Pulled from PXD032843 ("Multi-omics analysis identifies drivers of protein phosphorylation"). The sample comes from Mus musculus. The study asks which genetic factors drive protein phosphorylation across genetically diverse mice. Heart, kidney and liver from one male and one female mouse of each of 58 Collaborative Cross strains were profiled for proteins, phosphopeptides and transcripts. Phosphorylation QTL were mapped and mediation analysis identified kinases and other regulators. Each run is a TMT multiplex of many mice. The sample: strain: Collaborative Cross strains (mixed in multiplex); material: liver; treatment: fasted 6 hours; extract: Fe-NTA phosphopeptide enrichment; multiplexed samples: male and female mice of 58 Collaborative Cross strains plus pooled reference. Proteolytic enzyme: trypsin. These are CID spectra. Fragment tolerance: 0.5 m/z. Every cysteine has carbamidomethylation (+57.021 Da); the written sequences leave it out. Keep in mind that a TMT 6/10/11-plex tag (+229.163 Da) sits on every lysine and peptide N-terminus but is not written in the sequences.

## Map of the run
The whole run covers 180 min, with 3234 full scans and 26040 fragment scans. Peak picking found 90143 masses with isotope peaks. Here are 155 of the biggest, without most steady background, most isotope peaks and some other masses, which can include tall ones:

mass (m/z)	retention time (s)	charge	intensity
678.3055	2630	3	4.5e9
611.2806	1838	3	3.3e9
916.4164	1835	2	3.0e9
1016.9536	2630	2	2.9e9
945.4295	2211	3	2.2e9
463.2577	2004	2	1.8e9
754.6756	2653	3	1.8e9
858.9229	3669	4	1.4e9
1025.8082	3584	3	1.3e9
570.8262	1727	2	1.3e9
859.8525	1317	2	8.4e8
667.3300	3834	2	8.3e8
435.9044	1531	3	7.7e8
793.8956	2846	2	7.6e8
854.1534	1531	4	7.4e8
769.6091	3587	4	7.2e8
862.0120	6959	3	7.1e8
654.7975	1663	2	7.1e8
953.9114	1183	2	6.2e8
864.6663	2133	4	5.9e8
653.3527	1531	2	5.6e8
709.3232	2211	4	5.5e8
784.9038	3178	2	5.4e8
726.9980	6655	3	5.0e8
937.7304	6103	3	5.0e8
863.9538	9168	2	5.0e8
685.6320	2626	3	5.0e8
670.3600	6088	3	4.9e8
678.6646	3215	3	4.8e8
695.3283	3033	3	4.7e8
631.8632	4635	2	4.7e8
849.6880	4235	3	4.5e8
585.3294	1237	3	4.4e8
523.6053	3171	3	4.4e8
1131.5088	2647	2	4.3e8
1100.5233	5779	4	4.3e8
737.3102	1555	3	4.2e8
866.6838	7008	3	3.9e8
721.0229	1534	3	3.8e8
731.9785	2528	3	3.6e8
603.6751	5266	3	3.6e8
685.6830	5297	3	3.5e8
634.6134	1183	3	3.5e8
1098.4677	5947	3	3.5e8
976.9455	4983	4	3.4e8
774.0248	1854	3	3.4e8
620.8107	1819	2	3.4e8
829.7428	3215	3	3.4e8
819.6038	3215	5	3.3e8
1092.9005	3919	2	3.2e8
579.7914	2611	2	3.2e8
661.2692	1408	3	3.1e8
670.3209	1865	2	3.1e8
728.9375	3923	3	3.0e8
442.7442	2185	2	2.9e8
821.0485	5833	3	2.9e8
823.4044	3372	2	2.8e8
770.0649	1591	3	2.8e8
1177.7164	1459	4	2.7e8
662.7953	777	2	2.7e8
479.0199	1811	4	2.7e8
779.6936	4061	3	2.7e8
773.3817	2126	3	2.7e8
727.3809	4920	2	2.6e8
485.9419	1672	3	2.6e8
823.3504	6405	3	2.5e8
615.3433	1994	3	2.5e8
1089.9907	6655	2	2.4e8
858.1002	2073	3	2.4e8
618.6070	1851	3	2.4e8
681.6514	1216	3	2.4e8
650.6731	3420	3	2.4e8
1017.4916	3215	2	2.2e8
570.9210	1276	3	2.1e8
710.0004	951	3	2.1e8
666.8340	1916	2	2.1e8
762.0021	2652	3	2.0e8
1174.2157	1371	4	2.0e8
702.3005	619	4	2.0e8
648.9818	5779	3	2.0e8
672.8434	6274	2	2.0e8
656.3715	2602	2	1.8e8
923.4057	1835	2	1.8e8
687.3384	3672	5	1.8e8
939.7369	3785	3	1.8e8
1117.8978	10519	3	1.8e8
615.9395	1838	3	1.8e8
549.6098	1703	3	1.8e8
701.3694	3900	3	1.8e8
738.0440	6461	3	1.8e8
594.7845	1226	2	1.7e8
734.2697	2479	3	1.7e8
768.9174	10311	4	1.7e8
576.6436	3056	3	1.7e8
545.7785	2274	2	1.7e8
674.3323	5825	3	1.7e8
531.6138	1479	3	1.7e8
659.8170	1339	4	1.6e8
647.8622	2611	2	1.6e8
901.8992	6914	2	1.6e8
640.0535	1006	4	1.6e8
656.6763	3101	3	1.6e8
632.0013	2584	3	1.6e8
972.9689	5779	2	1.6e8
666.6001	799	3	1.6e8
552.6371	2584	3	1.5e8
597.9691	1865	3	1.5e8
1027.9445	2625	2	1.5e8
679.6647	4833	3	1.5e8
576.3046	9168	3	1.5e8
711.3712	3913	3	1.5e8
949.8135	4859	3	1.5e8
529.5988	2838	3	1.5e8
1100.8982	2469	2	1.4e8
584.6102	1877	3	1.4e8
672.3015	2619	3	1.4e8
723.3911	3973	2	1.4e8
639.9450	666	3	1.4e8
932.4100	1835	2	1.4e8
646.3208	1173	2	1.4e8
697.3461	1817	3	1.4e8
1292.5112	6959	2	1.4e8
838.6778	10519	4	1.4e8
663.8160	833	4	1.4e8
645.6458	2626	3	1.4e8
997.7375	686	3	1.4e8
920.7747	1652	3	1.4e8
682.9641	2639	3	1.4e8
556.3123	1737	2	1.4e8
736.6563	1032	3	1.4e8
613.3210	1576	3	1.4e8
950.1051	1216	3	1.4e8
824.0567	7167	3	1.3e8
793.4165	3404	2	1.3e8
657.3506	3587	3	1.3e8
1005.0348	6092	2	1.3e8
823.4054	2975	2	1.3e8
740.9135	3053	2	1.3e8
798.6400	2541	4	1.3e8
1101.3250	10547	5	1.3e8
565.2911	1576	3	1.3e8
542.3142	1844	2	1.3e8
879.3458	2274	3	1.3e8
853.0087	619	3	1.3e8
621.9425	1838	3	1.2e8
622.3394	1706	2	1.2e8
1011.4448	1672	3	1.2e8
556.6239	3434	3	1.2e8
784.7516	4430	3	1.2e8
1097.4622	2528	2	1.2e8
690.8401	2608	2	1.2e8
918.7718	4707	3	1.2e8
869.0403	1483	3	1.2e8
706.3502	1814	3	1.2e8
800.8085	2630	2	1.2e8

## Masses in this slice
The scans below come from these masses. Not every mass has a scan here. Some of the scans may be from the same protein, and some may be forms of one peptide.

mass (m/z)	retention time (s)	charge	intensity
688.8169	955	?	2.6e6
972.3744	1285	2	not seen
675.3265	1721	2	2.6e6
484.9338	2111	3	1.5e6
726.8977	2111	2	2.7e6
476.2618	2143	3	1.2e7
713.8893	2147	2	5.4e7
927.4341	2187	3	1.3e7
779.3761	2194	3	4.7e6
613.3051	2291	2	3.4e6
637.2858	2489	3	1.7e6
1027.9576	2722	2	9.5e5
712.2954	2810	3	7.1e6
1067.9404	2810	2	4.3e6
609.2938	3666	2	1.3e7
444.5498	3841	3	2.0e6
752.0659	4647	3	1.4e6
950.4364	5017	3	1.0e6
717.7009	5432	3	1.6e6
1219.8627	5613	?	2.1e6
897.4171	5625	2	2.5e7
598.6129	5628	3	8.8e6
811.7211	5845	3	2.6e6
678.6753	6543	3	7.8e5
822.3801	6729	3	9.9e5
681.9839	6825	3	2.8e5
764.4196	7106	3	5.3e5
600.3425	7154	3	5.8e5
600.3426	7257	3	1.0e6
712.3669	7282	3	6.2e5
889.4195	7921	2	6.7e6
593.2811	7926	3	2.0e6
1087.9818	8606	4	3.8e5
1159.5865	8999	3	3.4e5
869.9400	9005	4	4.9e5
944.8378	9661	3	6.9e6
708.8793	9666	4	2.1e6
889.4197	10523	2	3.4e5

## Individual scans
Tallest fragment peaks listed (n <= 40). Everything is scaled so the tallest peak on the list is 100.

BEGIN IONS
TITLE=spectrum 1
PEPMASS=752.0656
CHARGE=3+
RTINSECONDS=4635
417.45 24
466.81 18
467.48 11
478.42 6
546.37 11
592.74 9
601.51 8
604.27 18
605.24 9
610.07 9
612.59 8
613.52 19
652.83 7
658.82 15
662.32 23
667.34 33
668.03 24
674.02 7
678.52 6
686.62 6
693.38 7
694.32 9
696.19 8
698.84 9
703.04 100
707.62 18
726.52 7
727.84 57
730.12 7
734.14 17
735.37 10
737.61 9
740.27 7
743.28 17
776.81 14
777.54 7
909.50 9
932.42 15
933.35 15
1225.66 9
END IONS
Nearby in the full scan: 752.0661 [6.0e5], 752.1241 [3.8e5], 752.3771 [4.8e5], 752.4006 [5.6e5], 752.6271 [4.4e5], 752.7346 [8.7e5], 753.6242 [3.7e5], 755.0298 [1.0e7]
Sequences that fit:
#1 GPGVGVHVPATPQGS(ph)PMK - 85%
Protein: Tubulin-specific chaperone cofactor E-like protein (Tbcel, Q8C5W3)
Fragment ions: 417.45 is b7++; 466.81 is b8++; 478.42 is y7-H3PO4++; 601.51 is b11++; 604.27 is y3+; 605.24 is y3+ isotope; 613.52 is y9++; 652.83 is y10-H2O++; 662.32 is y11-H3PO4++ or y10++; 678.52 is b6-H2O+; 696.19 is b6+; 776.81 is b15-H3PO4++; 932.42 is b8+; 1225.66 is y9+

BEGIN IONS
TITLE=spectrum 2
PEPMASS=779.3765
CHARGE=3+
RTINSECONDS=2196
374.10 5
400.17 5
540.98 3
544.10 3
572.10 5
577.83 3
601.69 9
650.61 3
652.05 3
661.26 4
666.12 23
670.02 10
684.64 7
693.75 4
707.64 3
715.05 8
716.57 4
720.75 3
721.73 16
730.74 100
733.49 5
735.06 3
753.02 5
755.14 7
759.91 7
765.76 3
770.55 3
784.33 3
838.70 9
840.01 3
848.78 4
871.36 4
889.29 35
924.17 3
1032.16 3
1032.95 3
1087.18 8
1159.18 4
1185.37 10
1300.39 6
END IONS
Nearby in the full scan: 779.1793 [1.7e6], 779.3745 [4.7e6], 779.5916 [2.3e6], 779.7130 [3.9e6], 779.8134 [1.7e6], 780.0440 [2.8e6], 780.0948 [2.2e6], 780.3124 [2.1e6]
Sequences that fit: unknown

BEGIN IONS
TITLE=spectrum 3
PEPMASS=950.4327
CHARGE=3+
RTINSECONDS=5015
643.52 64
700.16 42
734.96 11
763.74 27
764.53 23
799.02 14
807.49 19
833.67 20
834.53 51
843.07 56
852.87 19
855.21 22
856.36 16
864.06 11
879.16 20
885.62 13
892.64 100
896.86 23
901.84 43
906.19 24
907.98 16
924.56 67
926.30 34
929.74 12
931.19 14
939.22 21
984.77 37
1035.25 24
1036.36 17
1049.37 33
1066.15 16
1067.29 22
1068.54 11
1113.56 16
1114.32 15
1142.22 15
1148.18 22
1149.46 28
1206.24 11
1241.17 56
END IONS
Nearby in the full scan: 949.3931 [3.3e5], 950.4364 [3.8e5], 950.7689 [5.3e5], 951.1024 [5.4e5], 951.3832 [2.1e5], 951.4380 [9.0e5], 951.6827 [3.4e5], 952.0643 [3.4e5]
Sequences that fit:
#1 ECEEEEIHIQSAVLAEEGQS(ph)PR - 99%
Protein: Utrophin (Utrn, E9Q6R7)
Fragment ions: 643.52 is b8++; 700.16 is b9++; 763.74 is b10++; 807.49 is b11++; 843.07 is b12++; 855.21 is y8-H3PO4+; 892.64 is b13++; 906.19 is b5+; 907.98 is y16++; 984.77 is b15++; 1035.25 is b6+; 1036.36 is b6+ isotope; 1049.37 is b16++; 1066.15 is y9+; 1067.29 is y10-H3PO4+; 1113.56 is b17++; 1142.22 is b18++; 1206.24 is b19++

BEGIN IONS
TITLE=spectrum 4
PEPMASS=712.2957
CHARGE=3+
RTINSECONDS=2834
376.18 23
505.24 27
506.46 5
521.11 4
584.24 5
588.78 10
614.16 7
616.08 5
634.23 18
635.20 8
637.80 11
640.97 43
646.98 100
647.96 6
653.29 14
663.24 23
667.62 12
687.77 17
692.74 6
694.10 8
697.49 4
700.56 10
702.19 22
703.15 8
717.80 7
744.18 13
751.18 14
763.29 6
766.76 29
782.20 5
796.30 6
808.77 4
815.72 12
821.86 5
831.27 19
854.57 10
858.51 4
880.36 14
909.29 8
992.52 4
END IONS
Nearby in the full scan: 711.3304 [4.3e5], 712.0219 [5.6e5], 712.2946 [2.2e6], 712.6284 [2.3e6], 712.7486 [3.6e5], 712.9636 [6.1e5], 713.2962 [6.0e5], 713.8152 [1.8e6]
Sequences that fit:
#1 GAYCDLS(ph)S(ph)EEEEK - 98%
Protein: Ring finger protein 113A2 (Rnf113a2, Q14B01)
Fragment ions: 376.18 is y1+; 505.24 is y2+; 634.23 is y3+; 635.20 is y3+ isotope; 637.80 is b9-H3PO4++; 653.29 is a4+; 663.24 is b4-H2O+; 702.19 is b10-H3PO4++; 751.18 is b10++; 763.29 is y4+; 766.76 is b11-H3PO4++; 796.30 is b5+; 815.72 is b11++; 831.27 is b12-H3PO4++; 880.36 is b12++ or y11-H2O++; 909.29 is b6+

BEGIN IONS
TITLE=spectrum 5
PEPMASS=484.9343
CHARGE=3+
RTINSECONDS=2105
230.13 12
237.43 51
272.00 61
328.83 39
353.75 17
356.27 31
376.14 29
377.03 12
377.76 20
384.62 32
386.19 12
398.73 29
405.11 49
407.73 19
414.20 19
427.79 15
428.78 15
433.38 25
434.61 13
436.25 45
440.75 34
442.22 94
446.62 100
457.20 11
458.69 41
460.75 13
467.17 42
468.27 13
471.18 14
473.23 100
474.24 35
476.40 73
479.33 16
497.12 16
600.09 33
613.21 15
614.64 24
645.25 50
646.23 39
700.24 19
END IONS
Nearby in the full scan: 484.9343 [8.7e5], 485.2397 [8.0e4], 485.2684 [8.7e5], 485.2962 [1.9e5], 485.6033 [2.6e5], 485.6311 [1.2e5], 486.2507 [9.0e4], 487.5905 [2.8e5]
Sequences that fit:
#1 ALSSGPAS(ph)PK - 98%
Protein: Cryptochrome-2 (Cry2, Q9R194)
Fragment ions: 376.14 is y1+; 386.19 is a2+; 405.11 is y5++; 414.20 is b2+; 427.79 is y7-H3PO4++; 433.38 is y6++; 471.18 is y8-H3PO4++; 473.23 is y2+; 474.24 is y2+ isotope; 613.21 is y4-H3PO4+; 645.25 is b5+

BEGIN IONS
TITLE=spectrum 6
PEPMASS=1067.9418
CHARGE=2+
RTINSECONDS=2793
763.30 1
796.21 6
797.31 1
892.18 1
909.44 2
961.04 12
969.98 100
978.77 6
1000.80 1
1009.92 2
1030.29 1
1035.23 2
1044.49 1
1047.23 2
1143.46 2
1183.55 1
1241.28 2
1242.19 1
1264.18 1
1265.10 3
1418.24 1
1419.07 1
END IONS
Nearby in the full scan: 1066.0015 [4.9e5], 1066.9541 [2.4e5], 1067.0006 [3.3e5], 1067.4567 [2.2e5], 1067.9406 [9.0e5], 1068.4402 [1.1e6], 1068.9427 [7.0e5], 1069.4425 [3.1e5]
Sequences that fit:
#1 GAYCDLS(ph)S(ph)EEEEK - 90%
Protein: Ring finger protein 113A2 (Rnf113a2, Q14B01)
Fragment ions: 796.21 is b5+; 797.31 is b5+ isotope; 961.04 is y6-H3PO4+

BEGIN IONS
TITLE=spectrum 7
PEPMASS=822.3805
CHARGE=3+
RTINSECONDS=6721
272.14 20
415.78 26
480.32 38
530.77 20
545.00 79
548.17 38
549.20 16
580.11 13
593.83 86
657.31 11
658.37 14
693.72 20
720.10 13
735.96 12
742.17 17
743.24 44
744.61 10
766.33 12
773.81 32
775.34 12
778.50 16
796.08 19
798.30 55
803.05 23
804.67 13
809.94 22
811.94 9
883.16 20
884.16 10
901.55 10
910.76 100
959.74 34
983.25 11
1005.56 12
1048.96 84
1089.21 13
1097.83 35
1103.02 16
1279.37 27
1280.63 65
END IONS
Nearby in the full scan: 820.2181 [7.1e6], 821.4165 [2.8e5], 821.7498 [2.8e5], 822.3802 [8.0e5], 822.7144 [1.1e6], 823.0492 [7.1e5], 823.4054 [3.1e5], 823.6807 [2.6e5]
Sequences that fit:
#1 EVRFS(ph)EEPAEVYGDFEPR - 99%
Protein: Torsin-1A-interacting protein 1 (Tor1aip1, Q921T2)
Fragment ions: 272.14 is y2+; 415.78 is b5-H3PO4++; 480.32 is b6-H3PO4++; 545.00 is b7-H3PO4++; 548.17 is y4+; 549.20 is y4+ isotope; 593.83 is b7++; 693.72 is b10-H3PO4++; 720.10 is y6+; 742.17 is b10++; 743.24 is b11-H3PO4++ or b4-H2O+; 883.16 is y7+; 884.16 is y7+ isotope; 910.76 is b14-H3PO4++; 959.74 is b14++; 1048.96 is b16-H3PO4++; 1097.83 is b16++; 1279.37 is y11+

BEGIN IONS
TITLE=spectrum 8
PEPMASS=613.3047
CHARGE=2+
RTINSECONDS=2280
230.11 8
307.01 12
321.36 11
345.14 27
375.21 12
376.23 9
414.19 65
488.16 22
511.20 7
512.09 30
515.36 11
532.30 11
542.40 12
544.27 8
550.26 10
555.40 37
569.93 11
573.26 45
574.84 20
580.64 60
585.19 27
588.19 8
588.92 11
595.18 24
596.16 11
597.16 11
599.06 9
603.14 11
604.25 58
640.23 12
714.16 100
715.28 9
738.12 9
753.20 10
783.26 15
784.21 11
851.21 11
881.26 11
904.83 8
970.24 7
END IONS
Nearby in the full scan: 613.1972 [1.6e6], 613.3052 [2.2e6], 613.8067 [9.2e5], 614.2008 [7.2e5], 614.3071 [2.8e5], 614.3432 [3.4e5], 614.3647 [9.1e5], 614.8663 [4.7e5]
Sequences that fit:
#1 DS(ph)PEILSR - 99%
Protein: Alsin (Als2, Q920R0)
Fragment ions: 345.14 is b1+; 375.21 is y3+; 414.19 is b2-H3PO4+; 488.16 is y4+; 511.20 is b3-H3PO4+; 512.09 is b2+; 604.25 is p-H2O++; 640.23 is b4-H3PO4+; 714.16 is y6+; 715.28 is y6+ isotope; 738.12 is b4+; 753.20 is b5-H3PO4+; 783.26 is y7-H3PO4+; 851.21 is b5+; 881.26 is y7+

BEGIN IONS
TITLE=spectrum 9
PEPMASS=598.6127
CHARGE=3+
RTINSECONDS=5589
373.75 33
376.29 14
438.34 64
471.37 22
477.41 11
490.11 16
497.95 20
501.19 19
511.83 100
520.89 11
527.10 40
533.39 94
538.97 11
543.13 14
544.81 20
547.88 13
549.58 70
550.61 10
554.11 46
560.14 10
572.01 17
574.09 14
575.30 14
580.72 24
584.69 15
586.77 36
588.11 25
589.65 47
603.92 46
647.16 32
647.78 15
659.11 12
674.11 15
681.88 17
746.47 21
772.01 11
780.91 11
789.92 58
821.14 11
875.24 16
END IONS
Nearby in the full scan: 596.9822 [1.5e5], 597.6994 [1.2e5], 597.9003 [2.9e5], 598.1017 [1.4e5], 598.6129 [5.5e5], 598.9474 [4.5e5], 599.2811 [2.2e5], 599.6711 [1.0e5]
Sequences that fit:
#1 AAVQM(ox)EFLASSES(ph)V - 50%
#2 AAVQM(ox)EFLASS(ph)ESV - 35%
The doubt is over which residue is modified.
Protein: Solute carrier family 2, facilitated glucose transporter member 2 (Slc2a2, P14246)
Fragment ions (first sequence): 471.37 is b3+; 501.19 is y4+; 511.83 is b7++; 588.11 is y5+; 603.92 is b9++; 647.16 is b10++; 659.11 is y6+; 681.88 is b11-H2O++; 746.47 is b5+; 789.92 is b13-H3PO4++

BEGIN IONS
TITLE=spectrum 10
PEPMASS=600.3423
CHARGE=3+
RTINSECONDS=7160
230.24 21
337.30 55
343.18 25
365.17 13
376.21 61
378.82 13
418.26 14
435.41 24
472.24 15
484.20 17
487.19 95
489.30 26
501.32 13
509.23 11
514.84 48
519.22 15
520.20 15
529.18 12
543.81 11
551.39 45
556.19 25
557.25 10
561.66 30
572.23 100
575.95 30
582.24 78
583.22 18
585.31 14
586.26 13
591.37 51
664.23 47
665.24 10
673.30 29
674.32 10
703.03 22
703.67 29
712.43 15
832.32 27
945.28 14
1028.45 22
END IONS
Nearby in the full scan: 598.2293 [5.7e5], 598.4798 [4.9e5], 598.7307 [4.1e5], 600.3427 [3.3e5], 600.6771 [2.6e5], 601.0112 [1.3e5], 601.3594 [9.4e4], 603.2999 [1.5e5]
Sequences that fit:
#1 SALYPALT(ph)PSIK - 99%
Protein: Gag-Pol polyprotein (gag-pro-pol, G4V4Z1)
Fragment ions: 337.30 is y4++; 376.21 is y1+; 378.82 is y5-H3PO4++; 435.41 is y6-H3PO4++; 472.24 is y2-NH3+; 484.20 is y6++; 489.30 is y2+; 501.32 is b3+; 514.84 is b8-H3PO4++; 519.22 is y8-H3PO4++; 520.20 is y7++; 664.23 is b4+; 665.24 is b4+ isotope; 673.30 is y4+; 674.32 is y4+ isotope; 712.43 is b11++; 832.32 is b6+; 1028.45 is b8-H3PO4+

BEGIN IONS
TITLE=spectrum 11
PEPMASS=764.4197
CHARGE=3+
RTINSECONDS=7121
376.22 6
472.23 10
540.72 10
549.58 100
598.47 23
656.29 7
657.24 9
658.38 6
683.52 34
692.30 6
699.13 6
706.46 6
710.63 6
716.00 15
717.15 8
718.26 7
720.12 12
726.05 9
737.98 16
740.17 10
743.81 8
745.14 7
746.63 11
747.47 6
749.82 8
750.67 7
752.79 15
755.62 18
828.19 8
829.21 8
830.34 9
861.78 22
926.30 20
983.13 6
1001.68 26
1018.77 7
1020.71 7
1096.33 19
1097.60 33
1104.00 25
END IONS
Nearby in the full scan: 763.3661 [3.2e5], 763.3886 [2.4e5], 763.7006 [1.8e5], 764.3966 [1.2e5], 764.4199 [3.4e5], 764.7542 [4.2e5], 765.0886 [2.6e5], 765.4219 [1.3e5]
Sequences that fit:
#1 LEPLAEVDLRPQS(ph)SAK - 75%
#2 LEPLAEVDLRPQSS(ph)AK - 25%
The doubt is over which residue is modified.
Protein: Tubulin-specific chaperone cofactor E-like protein (Tbcel, Q8C5W3)
Fragment ions (first sequence): 376.22 is y1+; 472.23 is b2+; 549.58 is y8-H3PO4++; 598.47 is y8++; 683.52 is b10++; 828.19 is y6-H3PO4+; 830.34 is b13-H3PO4++; 861.78 is y13++ or y14-H3PO4++; 926.30 is y6+; 1096.33 is b8+; 1097.60 is y8-H3PO4+

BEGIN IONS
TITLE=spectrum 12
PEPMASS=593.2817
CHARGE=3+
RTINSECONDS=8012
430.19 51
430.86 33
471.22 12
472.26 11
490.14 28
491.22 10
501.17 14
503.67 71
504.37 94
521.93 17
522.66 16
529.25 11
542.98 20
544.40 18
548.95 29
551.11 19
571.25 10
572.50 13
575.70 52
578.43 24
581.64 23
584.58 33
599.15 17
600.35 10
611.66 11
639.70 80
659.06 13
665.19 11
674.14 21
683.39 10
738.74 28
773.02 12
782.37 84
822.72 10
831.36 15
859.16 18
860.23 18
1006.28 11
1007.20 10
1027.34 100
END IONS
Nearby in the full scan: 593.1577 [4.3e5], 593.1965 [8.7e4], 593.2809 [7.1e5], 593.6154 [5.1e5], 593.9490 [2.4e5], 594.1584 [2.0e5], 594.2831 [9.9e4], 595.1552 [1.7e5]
Sequences that fit:
#1 AAVQMEFLASSES(ph)V - 45%
#2 AAVQMEFLASS(ph)ESV - 35%
#3 AAVQMEFLAS(ph)SESV - 10%
The doubt is over which residue is modified.
Protein: Solute carrier family 2, facilitated glucose transporter member 2 (Slc2a2, P14246)
Fragment ions (first sequence): 430.19 is b6++; 471.22 is b3+; 490.14 is y5-H3PO4+; 491.22 is y5-H3PO4+ isotope; 501.17 is y4+; 503.67 is b7++; 599.15 is b4+; 639.70 is b10++; 659.06 is y6+; 831.36 is a6+ or b13++; 859.16 is b6+; 1006.28 is b7+

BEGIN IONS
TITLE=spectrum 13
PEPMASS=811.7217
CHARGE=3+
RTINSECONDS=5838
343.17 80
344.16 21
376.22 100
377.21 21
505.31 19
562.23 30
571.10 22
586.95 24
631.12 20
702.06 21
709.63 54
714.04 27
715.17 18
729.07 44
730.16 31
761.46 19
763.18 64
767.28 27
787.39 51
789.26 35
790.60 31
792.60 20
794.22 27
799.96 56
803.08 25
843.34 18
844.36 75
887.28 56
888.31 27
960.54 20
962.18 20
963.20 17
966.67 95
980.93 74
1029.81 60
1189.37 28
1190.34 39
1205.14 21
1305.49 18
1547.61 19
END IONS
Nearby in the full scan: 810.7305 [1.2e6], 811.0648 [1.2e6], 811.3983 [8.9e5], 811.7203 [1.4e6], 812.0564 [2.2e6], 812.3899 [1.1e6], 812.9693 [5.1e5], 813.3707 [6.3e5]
Sequences that fit:
#1 LPMGSQCSVDLESAS(ph)GEK - 90%
#2 LPMGSQCSVDLES(ph)ASGEK - 10%
The doubt is over which residue is modified.
Protein: Tenascin (Tnc, Q80YX1)
Fragment ions (first sequence): 343.17 is b1+; 376.22 is y1+; 377.21 is y1+ isotope; 505.31 is y2+; 562.23 is y3+; 571.10 is b3+; 631.12 is y4-H3PO4+; 702.06 is y5-H3PO4+; 709.63 is b11++; 729.07 is y4+; 789.26 is y6-H3PO4+; 799.96 is y5+; 843.34 is b6+; 887.28 is y6+; 888.31 is y6+ isotope; 980.93 is b17-H3PO4++; 1029.81 is b17++; 1189.37 is b9+

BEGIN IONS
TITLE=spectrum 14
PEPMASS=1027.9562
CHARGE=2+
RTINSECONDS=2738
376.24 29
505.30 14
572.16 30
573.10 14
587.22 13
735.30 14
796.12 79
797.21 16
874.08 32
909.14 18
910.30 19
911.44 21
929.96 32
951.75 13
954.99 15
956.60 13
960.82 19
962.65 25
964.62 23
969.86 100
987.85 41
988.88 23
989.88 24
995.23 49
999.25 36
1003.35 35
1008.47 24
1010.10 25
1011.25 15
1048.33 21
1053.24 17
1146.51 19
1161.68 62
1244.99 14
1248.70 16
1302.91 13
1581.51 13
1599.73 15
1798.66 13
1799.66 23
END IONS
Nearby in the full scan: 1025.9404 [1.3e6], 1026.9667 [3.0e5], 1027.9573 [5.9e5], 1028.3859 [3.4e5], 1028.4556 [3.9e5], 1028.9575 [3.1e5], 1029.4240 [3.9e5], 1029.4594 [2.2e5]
Sequences that fit:
#1 GAYCDLSS(ph)EEEEK - 45%
#2 GAYCDLS(ph)SEEEEK - 45%
The doubt is over which residue is modified.
Protein: Ring finger protein 113A2 (Rnf113a2, Q14B01)
Fragment ions (first sequence): 376.24 is y1+; 505.30 is y2+; 796.12 is b5+; 797.21 is b5+ isotope; 909.14 is b6+; 1048.33 is y7-H3PO4+; 1146.51 is y7+; 1161.68 is y8-H3PO4+; 1581.51 is b12-H3PO4+; 1599.73 is y11-H3PO4+

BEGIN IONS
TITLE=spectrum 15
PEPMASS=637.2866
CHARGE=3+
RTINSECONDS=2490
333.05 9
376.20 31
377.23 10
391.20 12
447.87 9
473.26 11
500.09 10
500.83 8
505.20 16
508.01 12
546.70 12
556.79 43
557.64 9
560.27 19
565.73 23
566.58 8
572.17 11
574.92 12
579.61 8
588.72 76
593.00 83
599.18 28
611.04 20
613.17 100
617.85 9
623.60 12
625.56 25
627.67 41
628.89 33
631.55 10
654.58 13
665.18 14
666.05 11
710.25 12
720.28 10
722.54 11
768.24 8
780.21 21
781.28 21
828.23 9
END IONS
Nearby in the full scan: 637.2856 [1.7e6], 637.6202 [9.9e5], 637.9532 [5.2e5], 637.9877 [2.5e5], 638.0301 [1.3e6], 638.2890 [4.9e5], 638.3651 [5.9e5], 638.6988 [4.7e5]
Sequences that fit:
#1 SAPSS(ph)PT(ph)LDCEK - 50%
#2 SAPS(ph)S(ph)PTLDCEK - 30%
The doubt is over which residue is modified.
Protein: Nuclear distribution protein nudE-like 1 (Ndel1, Q9ERR1), if the peptide is right
Fragment ions (first sequence): 333.05 is y3++; 376.20 is y1+; 377.23 is y1+ isotope; 500.09 is b7-H2O++; 505.20 is y2+; 556.79 is b8-H2O++; 565.73 is b8++; 572.17 is b4+; 623.60 is b9++; 665.18 is y3+; 780.21 is y4+

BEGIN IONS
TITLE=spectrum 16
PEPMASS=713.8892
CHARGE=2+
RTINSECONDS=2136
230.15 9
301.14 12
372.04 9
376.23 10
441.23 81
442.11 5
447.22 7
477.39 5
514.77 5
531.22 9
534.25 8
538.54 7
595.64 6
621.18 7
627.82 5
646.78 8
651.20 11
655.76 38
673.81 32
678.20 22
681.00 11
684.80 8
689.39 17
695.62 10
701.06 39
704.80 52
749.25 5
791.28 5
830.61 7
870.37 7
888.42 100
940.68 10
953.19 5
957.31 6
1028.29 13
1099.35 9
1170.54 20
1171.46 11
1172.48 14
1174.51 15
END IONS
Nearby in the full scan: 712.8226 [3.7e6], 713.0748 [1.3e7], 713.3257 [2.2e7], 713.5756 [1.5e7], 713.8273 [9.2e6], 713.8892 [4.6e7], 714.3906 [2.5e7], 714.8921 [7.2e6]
Sequences that fit:
#1 AAS(ph)PLGSSAK - 99%
Protein: Ribosome-binding protein 1 (Rrbp1, Q6ZPS0)
Fragment ions: 301.14 is b1+; 372.04 is b2+; 376.23 is y1+; 441.23 is b3-H3PO4+; 442.11 is b3-H3PO4+ isotope; 447.22 is y2+; 514.77 is y9-H3PO4++; 534.25 is y3+; 621.18 is y4+; 651.20 is b5-H3PO4+; 678.20 is y5+; 704.80 is p-H2O++; 749.25 is b5+; 791.28 is y6+; 870.37 is y7-H2O+; 888.42 is y7+; 957.31 is y8-H3PO4+

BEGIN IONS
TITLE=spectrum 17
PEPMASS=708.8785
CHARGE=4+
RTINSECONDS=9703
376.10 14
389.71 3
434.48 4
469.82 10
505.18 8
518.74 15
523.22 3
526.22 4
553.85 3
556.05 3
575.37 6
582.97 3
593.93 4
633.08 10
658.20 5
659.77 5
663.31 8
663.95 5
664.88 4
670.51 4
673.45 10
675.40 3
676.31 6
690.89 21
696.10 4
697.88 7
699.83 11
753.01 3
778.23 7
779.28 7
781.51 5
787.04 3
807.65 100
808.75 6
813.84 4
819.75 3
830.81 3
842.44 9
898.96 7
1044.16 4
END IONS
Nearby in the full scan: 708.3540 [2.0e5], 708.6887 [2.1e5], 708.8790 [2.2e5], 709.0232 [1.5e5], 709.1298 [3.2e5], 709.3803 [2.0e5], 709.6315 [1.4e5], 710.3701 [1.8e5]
Sequences that fit:
#1 AAQAS(ph)LNALNDPIAVEQALQEK - 90%
Protein: Utrophin (Utrn, E9Q6R7)
Fragment ions: 376.10 is y1+; 469.82 is b8-H3PO4++; 505.18 is y2+; 518.74 is b8++; 633.08 is y3+; 781.51 is b14-H3PO4++; 842.44 is y13++; 898.96 is y14++

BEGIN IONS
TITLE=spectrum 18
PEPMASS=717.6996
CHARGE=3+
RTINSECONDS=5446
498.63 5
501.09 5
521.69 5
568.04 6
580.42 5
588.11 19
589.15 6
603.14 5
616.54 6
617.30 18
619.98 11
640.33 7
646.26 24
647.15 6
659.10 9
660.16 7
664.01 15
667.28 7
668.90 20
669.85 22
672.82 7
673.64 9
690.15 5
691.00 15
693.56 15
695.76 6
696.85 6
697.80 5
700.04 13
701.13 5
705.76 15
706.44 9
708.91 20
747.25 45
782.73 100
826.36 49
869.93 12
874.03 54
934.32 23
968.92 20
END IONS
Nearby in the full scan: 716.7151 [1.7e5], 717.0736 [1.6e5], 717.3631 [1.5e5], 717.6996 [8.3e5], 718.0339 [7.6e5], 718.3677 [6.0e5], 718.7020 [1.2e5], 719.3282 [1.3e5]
Sequences that fit:
#1 KAAVQM(ox)EFLASSES(ph)V - 80%
#2 KAAVQM(ox)EFLASS(ph)ESV - 10%
#3 KAAVQM(ox)EFLAS(ph)SESV - 5%
The doubt is over which residue is modified.
Protein: Solute carrier family 2, facilitated glucose transporter member 2 (Slc2a2, P14246)
Fragment ions (first sequence): 501.09 is y4+; 588.11 is y5+; 589.15 is y5+ isotope; 617.30 is b7++; 659.10 is y6+; 747.25 is b9++; 782.73 is b10++; 826.36 is b11++; 869.93 is b12++; 934.32 is b13++

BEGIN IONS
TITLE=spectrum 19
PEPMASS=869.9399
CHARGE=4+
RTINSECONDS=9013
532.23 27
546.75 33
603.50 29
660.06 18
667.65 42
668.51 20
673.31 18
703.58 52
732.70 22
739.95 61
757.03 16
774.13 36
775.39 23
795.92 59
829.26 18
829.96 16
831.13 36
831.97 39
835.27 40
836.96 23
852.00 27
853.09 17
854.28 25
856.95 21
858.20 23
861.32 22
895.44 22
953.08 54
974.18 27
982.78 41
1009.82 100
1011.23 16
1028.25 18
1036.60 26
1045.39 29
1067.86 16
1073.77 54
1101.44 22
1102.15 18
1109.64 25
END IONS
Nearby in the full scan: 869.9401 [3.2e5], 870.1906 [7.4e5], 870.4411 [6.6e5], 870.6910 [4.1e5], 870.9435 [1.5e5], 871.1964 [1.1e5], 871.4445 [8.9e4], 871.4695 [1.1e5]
Sequences that fit:
#1 IRS(ph)IEALLEAGQAQDIQASQAEANQQQTR - 99%
Protein: Ribosome-binding protein 1 (Rrbp1, Q6ZPS0)
Fragment ions: 532.23 is y4+; 546.75 is b7++; 603.50 is b8++; 660.06 is y5+; 667.65 is b9++; 703.58 is b10++; 774.13 is y6+; 795.92 is b12++; 895.44 is b14++; 953.08 is b15++; 974.18 is y8+; 1009.82 is b16++; 1036.60 is y19++; 1045.39 is y9+; 1073.77 is b17++

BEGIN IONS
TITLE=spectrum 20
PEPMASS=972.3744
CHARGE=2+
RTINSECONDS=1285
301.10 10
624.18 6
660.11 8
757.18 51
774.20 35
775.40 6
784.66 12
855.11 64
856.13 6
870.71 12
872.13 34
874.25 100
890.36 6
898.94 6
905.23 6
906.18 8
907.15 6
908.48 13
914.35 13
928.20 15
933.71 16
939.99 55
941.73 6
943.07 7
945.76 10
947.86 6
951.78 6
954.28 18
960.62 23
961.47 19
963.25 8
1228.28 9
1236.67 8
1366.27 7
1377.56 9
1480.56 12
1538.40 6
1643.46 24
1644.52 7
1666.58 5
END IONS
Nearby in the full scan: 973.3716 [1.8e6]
Sequences that fit:
#1 APPEGCVS(ph)EDEGEGDS - 90%
Protein: TBC1 domain family member 2A (Tbc1d2, B1AVH7)
Fragment ions: 301.10 is b1+; 624.18 is b4+; 906.18 is y9-H3PO4+; 963.25 is p-H2O++; 1480.56 is b11+; 1643.46 is y15+; 1644.52 is y15+ isotope; 1666.58 is b13+

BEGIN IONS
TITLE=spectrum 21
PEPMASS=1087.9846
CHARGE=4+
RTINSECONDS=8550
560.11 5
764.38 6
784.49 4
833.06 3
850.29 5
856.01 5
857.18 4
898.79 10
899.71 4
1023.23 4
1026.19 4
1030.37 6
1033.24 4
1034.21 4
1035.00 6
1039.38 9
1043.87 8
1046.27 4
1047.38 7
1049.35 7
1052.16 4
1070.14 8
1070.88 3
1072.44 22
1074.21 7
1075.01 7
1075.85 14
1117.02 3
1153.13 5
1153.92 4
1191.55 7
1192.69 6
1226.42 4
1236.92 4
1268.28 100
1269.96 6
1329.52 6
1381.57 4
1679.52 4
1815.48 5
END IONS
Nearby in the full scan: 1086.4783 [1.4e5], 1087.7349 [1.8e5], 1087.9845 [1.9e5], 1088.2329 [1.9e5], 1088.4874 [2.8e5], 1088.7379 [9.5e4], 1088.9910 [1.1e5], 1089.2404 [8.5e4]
Sequences that fit: not identified

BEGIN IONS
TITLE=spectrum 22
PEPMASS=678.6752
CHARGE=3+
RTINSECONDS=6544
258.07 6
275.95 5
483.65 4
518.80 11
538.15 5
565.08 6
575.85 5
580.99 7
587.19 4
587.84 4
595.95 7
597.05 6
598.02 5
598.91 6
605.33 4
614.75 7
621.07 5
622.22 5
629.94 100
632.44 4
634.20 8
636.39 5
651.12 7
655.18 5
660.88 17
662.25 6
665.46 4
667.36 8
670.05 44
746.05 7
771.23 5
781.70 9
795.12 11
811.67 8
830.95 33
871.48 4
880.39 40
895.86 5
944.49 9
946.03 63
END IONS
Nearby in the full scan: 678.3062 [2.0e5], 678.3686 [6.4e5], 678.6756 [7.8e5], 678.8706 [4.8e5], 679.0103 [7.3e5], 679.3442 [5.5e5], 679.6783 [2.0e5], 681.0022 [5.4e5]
Sequences that fit:
#1 AAQAS(ph)LNALNDPIAVEQ - 60%
Protein: Utrophin (Utrn, E9Q6R7), if the peptide is right
Fragment ions: 258.07 is y2-H2O+; 518.80 is b8++; 632.44 is b10++; 746.05 is b13-H3PO4++; 781.70 is b14-H3PO4++; 795.12 is b13++; 880.39 is b15++; 944.49 is b16++

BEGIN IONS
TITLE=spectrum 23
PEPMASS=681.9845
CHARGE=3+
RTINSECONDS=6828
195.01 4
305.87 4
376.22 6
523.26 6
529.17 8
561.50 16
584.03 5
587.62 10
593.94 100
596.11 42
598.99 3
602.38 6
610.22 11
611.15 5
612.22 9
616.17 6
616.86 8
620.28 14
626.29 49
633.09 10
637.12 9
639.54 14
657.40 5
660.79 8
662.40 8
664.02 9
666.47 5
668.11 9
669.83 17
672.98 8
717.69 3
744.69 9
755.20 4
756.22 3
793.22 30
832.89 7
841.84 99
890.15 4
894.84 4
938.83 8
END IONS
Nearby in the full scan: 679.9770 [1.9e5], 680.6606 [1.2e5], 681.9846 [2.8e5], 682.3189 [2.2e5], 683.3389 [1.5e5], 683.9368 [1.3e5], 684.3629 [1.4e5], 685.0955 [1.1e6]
Sequences that fit:
#1 NNMTAS(ph)MFDLSM(ox)K - 50%
#2 NNMT(ph)ASMFDLSM(ox)K - 35%
The doubt is over which residue is modified.
Protein: Rab11 family-interacting protein 1 (Rab11fip1, Q9D620) (or a close relative)
Fragment ions (first sequence): 305.87 is y3++; 376.22 is y1+; 523.26 is y2+; 561.50 is a3+; 610.22 is y3+; 611.15 is y3+ isotope; 612.22 is b9-H3PO4++; 662.40 is a4+; 841.84 is y12-H2O++

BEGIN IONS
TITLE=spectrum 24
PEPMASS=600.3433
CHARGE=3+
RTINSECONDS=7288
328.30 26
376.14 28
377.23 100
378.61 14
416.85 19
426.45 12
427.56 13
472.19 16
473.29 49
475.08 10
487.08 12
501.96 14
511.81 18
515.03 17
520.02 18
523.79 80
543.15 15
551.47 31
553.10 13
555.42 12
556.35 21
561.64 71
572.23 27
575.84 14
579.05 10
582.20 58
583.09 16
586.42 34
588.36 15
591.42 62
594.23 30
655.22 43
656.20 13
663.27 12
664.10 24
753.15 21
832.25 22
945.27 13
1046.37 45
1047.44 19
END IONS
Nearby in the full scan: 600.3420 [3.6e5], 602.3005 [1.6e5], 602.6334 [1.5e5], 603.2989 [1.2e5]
Same precursor as scan 10, but 2 min later. A modification may sit on another residue here, which would move the fragments between the two sites. Shared peaks include scan 10's b4+, b6+, y1+ and y7++.
Sequences that fit:
#1 SALYPALTPS(ph)IK - 98%
Protein: Gag-Pol polyprotein (gag-pro-pol, G4V4Z1)
Fragment ions: 376.14 is y1+; 377.23 is y4++; 378.61 is y5-H3PO4++; 416.85 is b6++; 427.56 is y5++; 472.19 is y2-NH3+; 473.29 is b7++; 520.02 is y7++; 523.79 is b8++; 572.23 is b9++; 594.23 is p-H2O+++; 655.22 is y4-H3PO4+; 663.27 is b11-H3PO4++; 664.10 is b4+; 753.15 is y4+; 832.25 is b6+; 945.27 is b7+; 1046.37 is b8+; 1047.44 is b8+ isotope

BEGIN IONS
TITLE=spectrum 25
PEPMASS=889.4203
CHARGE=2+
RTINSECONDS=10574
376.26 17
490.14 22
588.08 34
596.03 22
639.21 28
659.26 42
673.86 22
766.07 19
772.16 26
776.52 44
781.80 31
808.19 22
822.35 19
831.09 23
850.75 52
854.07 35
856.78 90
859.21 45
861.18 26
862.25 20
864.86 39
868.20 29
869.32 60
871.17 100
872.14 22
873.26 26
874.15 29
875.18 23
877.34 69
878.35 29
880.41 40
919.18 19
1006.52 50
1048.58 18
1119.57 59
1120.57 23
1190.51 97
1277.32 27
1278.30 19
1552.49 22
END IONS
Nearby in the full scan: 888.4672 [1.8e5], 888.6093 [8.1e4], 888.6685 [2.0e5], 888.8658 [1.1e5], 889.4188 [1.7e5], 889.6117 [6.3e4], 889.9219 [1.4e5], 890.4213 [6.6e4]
Sequences that fit:
#1 AAVQMEFLASSES(ph)V - 75%
#2 AAVQMEFLASS(ph)ESV - 15%
The doubt is over which residue is modified.
Protein: Solute carrier family 2, facilitated glucose transporter member 2 (Slc2a2, P14246)
Fragment ions (first sequence): 490.14 is y5-H3PO4+; 588.08 is y5+; 659.26 is y6+; 772.16 is y7+; 859.21 is b6+; 880.41 is p-H2O++; 919.18 is y8+; 1006.52 is b7+; 1048.58 is y9+; 1119.57 is b8+; 1120.57 is b8+ isotope; 1190.51 is b9+; 1277.32 is b10+; 1278.30 is b10+ isotope

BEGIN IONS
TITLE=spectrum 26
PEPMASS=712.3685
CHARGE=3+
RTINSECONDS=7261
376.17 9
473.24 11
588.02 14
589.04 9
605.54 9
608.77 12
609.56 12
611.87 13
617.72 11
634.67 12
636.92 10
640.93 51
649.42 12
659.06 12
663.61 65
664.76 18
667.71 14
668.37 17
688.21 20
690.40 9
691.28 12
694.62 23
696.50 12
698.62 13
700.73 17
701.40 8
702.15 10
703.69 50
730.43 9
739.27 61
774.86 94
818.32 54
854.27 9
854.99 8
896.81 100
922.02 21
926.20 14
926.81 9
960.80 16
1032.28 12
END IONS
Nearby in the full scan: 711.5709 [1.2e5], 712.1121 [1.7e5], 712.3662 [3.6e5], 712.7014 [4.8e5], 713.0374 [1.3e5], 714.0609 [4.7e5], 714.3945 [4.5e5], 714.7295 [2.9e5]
Sequences that fit:
#1 KAAVQMEFLASSES(ph)V - 75%
#2 KAAVQMEFLASS(ph)ESV - 10%
The doubt is over which residue is modified.
Protein: Solute carrier family 2, facilitated glucose transporter member 2 (Slc2a2, P14246)
Fragment ions (first sequence): 588.02 is y5+; 608.77 is b7++; 659.06 is y6+; 701.40 is a3+; 739.27 is b9++; 774.86 is b10++; 818.32 is b11++; 926.20 is b13++; 960.80 is b14-H3PO4++

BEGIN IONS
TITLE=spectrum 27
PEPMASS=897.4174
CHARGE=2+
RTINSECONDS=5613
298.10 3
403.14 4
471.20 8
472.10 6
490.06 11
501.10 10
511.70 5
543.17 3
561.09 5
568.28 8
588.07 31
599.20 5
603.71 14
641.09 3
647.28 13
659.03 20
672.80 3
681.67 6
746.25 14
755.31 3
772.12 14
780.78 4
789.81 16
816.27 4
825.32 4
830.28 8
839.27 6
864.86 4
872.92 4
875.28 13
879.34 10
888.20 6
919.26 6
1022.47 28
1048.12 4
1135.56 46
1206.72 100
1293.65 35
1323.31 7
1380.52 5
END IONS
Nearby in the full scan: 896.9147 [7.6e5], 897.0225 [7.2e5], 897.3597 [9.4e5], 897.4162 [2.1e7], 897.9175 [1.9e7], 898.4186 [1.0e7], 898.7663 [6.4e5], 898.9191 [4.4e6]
Sequences that fit:
#1 AAVQM(ox)EFLASSES(ph)V - 95%
Protein: Solute carrier family 2, facilitated glucose transporter member 2 (Slc2a2, P14246)
Fragment ions: 403.14 is y4-H3PO4+; 471.20 is b3+; 490.06 is y5-H3PO4+; 501.10 is y4+; 561.09 is y6-H3PO4+; 588.07 is y5+; 599.20 is b4+; 641.09 is y6-H2O+; 659.03 is y6+; 746.25 is b5+; 772.12 is y7+; 875.28 is b6+; 888.20 is p-H2O++; 919.26 is y8+; 1022.47 is b7+; 1048.12 is y9+; 1135.56 is b8+; 1206.72 is b9+; 1293.65 is b10+; 1323.31 is y11+; 1380.52 is b11+

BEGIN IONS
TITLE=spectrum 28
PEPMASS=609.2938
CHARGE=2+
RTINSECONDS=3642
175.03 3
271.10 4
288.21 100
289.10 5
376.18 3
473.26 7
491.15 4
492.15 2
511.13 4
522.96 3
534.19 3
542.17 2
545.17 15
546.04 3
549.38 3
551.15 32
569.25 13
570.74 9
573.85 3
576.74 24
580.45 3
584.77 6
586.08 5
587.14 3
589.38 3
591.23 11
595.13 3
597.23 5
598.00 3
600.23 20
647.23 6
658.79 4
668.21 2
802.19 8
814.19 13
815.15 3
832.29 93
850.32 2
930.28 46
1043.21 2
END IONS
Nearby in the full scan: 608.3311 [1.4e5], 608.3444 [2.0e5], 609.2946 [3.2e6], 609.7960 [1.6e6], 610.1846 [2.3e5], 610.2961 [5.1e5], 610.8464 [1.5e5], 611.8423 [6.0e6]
Sequences that fit:
#1 SSS(ph)LMDIR - 55%
#2 SS(ph)SLMDIR - 20%
#3 S(ph)SSLMDIR - 20%
The doubt is over which residue is modified.
Protein: Alsin (Als2, Q920R0)
Fragment ions (first sequence): 175.03 is y1+; 271.10 is y2-NH3+; 288.21 is y2+; 376.18 is a2+; 473.26 is b3-H3PO4+; 534.19 is y4+; 586.08 is b4-H3PO4+; 600.23 is p-H2O++; 647.23 is y5+; 814.19 is y6+; 832.29 is b6-H3PO4+; 930.28 is b6+; 1043.21 is b7+

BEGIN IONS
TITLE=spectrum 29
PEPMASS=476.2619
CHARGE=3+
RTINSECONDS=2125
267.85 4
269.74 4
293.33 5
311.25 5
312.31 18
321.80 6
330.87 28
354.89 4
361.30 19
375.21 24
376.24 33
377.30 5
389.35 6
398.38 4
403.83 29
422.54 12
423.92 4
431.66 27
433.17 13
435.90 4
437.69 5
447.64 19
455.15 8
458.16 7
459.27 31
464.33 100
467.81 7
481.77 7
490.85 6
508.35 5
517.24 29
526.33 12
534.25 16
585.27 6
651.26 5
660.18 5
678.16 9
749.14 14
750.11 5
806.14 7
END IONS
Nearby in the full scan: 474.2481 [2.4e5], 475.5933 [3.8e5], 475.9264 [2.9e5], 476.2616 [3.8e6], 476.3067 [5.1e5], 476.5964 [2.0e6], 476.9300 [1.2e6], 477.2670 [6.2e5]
Same neutral mass as scan 16, in a different charge state and at about the same time. Shared peaks include that scan's b5+, y1+, y3+ and y5+.
Sequences that fit:
#1 AAS(ph)PLGSSAK - 98%
Protein: Ribosome-binding protein 1 (Rrbp1, Q6ZPS0)
Fragment ions: 375.21 is b5++; 376.24 is y1+; 377.30 is y1+ isotope; 398.38 is b7-H3PO4++; 403.83 is b6++; 447.64 is b7++; 517.24 is b9-H2O++ or y3-NH3+; 526.33 is b9++; 534.25 is y3+; 651.26 is b5-H3PO4+; 678.16 is y5+; 749.14 is b5+; 750.11 is b5+ isotope; 806.14 is b6+

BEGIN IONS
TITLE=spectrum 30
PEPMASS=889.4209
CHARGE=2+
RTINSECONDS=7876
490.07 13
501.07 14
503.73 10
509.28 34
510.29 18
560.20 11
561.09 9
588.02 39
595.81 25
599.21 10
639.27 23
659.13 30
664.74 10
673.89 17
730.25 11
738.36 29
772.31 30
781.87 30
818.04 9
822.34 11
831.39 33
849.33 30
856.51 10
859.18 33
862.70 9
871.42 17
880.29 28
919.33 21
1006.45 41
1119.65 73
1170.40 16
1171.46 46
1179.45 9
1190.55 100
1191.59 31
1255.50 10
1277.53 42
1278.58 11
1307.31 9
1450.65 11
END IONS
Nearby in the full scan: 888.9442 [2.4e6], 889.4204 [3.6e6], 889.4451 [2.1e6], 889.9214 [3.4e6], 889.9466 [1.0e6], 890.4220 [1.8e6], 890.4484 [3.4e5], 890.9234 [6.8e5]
Against scan 27, this peptide measures about 15.99 Da lighter. Shared peaks include scan 27's b4+, y4+, y5+, y6+, y7+ and y8+. Moved by the same mass: scan 27's b5+ to 730.25, b6+ to 859.18, b7+ to 1006.45, b8+ to 1119.65, b9+ to 1190.55.
Sequences that fit:
#1 AAVQMEFLASS(ph)ESV - 55%
#2 AAVQMEFLASSES(ph)V - 40%
The doubt is over which residue is modified.
Protein: Solute carrier family 2, facilitated glucose transporter member 2 (Slc2a2, P14246)
Fragment ions (first sequence): 490.07 is y5-H3PO4+; 501.07 is y4+; 588.02 is y5+; 599.21 is b4+; 659.13 is y6+; 730.25 is b5+; 772.31 is y7+; 831.39 is a6+; 859.18 is b6+; 880.29 is p-H2O++; 919.33 is y8+; 1006.45 is b7+; 1119.65 is b8+; 1179.45 is y10+; 1190.55 is b9+; 1191.59 is b9+ isotope; 1277.53 is b10+; 1278.58 is b10+ isotope; 1307.31 is y11+

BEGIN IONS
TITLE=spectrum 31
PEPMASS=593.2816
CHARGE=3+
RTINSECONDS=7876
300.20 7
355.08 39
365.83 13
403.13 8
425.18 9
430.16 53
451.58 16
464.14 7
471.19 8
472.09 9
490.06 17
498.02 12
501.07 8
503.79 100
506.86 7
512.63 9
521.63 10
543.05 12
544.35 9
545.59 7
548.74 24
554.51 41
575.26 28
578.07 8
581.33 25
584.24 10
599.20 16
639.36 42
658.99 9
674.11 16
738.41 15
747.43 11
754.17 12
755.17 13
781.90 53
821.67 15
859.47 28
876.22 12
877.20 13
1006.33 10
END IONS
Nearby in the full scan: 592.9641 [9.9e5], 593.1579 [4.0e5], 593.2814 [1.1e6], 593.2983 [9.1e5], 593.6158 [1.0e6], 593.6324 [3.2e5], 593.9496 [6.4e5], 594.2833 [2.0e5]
Against scan 27, this peptide measures about 16.00 Da lighter. Shared peaks include scan 27's b3+, b4+, y4+ and y6+. Moved by the same mass: scan 27's b6+ to 859.47, b7+ to 1006.33.
Sequences that fit:
#1 AAVQMEFLASSES(ph)V - 60%
#2 AAVQMEFLASS(ph)ESV - 35%
The doubt is over which residue is modified.
Protein: Solute carrier family 2, facilitated glucose transporter member 2 (Slc2a2, P14246)
Fragment ions (first sequence): 300.20 is b4++; 403.13 is y4-H3PO4+; 430.16 is b6++; 471.19 is b3+; 490.06 is y5-H3PO4+; 501.07 is y4+; 503.79 is b7++; 581.33 is b4-H2O+ or y10-H2O++; 599.20 is b4+; 639.36 is b10++; 658.99 is y6+; 738.41 is b12-H2O++; 747.43 is b12++; 781.90 is b13-H3PO4++; 859.47 is b6+; 1006.33 is b7+

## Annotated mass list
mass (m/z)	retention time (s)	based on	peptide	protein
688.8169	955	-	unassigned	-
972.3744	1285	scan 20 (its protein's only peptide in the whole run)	APPEGCVS(ph)EDEGEGDS	Tbc1d2 (rests on one peptide)
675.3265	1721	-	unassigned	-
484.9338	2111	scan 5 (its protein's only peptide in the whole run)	ALSSGPAS(ph)PK	Cry2 (rests on one peptide)
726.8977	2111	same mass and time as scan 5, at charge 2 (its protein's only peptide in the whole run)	ALSSGPAS(ph)PK	Cry2 (rests on one peptide)
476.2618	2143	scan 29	AAS(ph)PLGSSAK	Rrbp1
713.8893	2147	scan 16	AAS(ph)PLGSSAK	Rrbp1
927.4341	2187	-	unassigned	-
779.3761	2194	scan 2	unassigned	-
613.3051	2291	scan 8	DS(ph)PEILSR	Als2
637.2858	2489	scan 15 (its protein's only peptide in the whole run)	SAPSS(ph)PT(ph)LDCEK (only a guess)	Ndel1, if the peptide is right (rests on one peptide)
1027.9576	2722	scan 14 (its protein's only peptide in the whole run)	GAYCDLSS(ph)EEEEK (site uncertain)	Rnf113a2 (rests on one peptide)
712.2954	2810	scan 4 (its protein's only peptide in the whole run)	GAYCDLS(ph)S(ph)EEEEK	Rnf113a2 (rests on one peptide)
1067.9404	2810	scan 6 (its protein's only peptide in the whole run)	GAYCDLS(ph)S(ph)EEEEK	Rnf113a2 (rests on one peptide)
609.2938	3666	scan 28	SSS(ph)LMDIR (site uncertain)	Als2
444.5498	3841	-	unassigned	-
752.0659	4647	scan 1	GPGVGVHVPATPQGS(ph)PMK	Tbcel
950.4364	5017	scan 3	ECEEEEIHIQSAVLAEEGQS(ph)PR	Utrn
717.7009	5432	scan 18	KAAVQM(ox)EFLASSES(ph)V (site uncertain)	Slc2a2
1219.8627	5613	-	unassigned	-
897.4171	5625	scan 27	AAVQM(ox)EFLASSES(ph)V	Slc2a2
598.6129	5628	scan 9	AAVQM(ox)EFLASSES(ph)V (site uncertain)	Slc2a2
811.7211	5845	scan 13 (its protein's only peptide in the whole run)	LPMGSQCSVDLESAS(ph)GEK (site uncertain)	Tnc (rests on one peptide)
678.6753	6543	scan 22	AAQAS(ph)LNALNDPIAVEQ (uncertain)	Utrn, if the peptide is right
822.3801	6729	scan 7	EVRFS(ph)EEPAEVYGDFEPR	Tor1aip1
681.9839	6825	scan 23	NNMTAS(ph)MFDLSM(ox)K (site uncertain)	Rab11fip1 (or a close relative)
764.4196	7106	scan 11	LEPLAEVDLRPQS(ph)SAK (site uncertain)	Tbcel
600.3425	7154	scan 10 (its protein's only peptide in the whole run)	SALYPALT(ph)PSIK	gag-pro-pol (rests on one peptide)
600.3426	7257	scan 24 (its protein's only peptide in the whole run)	SALYPALTPS(ph)IK	gag-pro-pol (rests on one peptide)
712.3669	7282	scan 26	KAAVQMEFLASSES(ph)V (site uncertain)	Slc2a2
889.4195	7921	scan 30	AAVQMEFLASS(ph)ESV (site uncertain)	Slc2a2
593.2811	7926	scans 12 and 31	AAVQMEFLASSES(ph)V (site uncertain)	Slc2a2
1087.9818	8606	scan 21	unassigned	-
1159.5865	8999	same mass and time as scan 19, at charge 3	IRS(ph)IEALLEAGQAQDIQASQAEANQQQTR	Rrbp1
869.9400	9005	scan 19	IRS(ph)IEALLEAGQAQDIQASQAEANQQQTR	Rrbp1
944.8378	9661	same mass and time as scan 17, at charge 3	AAQAS(ph)LNALNDPIAVEQALQEK	Utrn
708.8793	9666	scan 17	AAQAS(ph)LNALNDPIAVEQALQEK	Utrn
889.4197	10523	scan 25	AAVQMEFLASSES(ph)V (site uncertain)	Slc2a2

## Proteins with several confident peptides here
- Scans 1 and 11: 2 peptides of Tubulin-specific chaperone cofactor E-like protein (Tbcel, Q8C5W3). These scans cover residues 27-44 and 330-345 of its 424 residues.
- Scans 3 and 17: 2 peptides of Utrophin (Utrn, E9Q6R7). These scans cover residues 276-297 and 929-950 of its 3430 residues. Scan 22 may belong here too.
- Scans 8 and 28: 2 peptides of Alsin (Als2, Q920R0). These scans cover residues 458-465 and 1328-1335 of its 1651 residues.
- Scans 9, 12, 18, 25, 26, 27, 30 and 31: 2 peptides of Solute carrier family 2, facilitated glucose transporter member 2 (Slc2a2, P14246). These scans cover residues 509-523 of its 523 residues.
- Scans 16, 19 and 29: 2 peptides of Ribosome-binding protein 1 (Rrbp1, Q6ZPS0). These scans cover residues 358-386 and 728-737 of its 804 residues.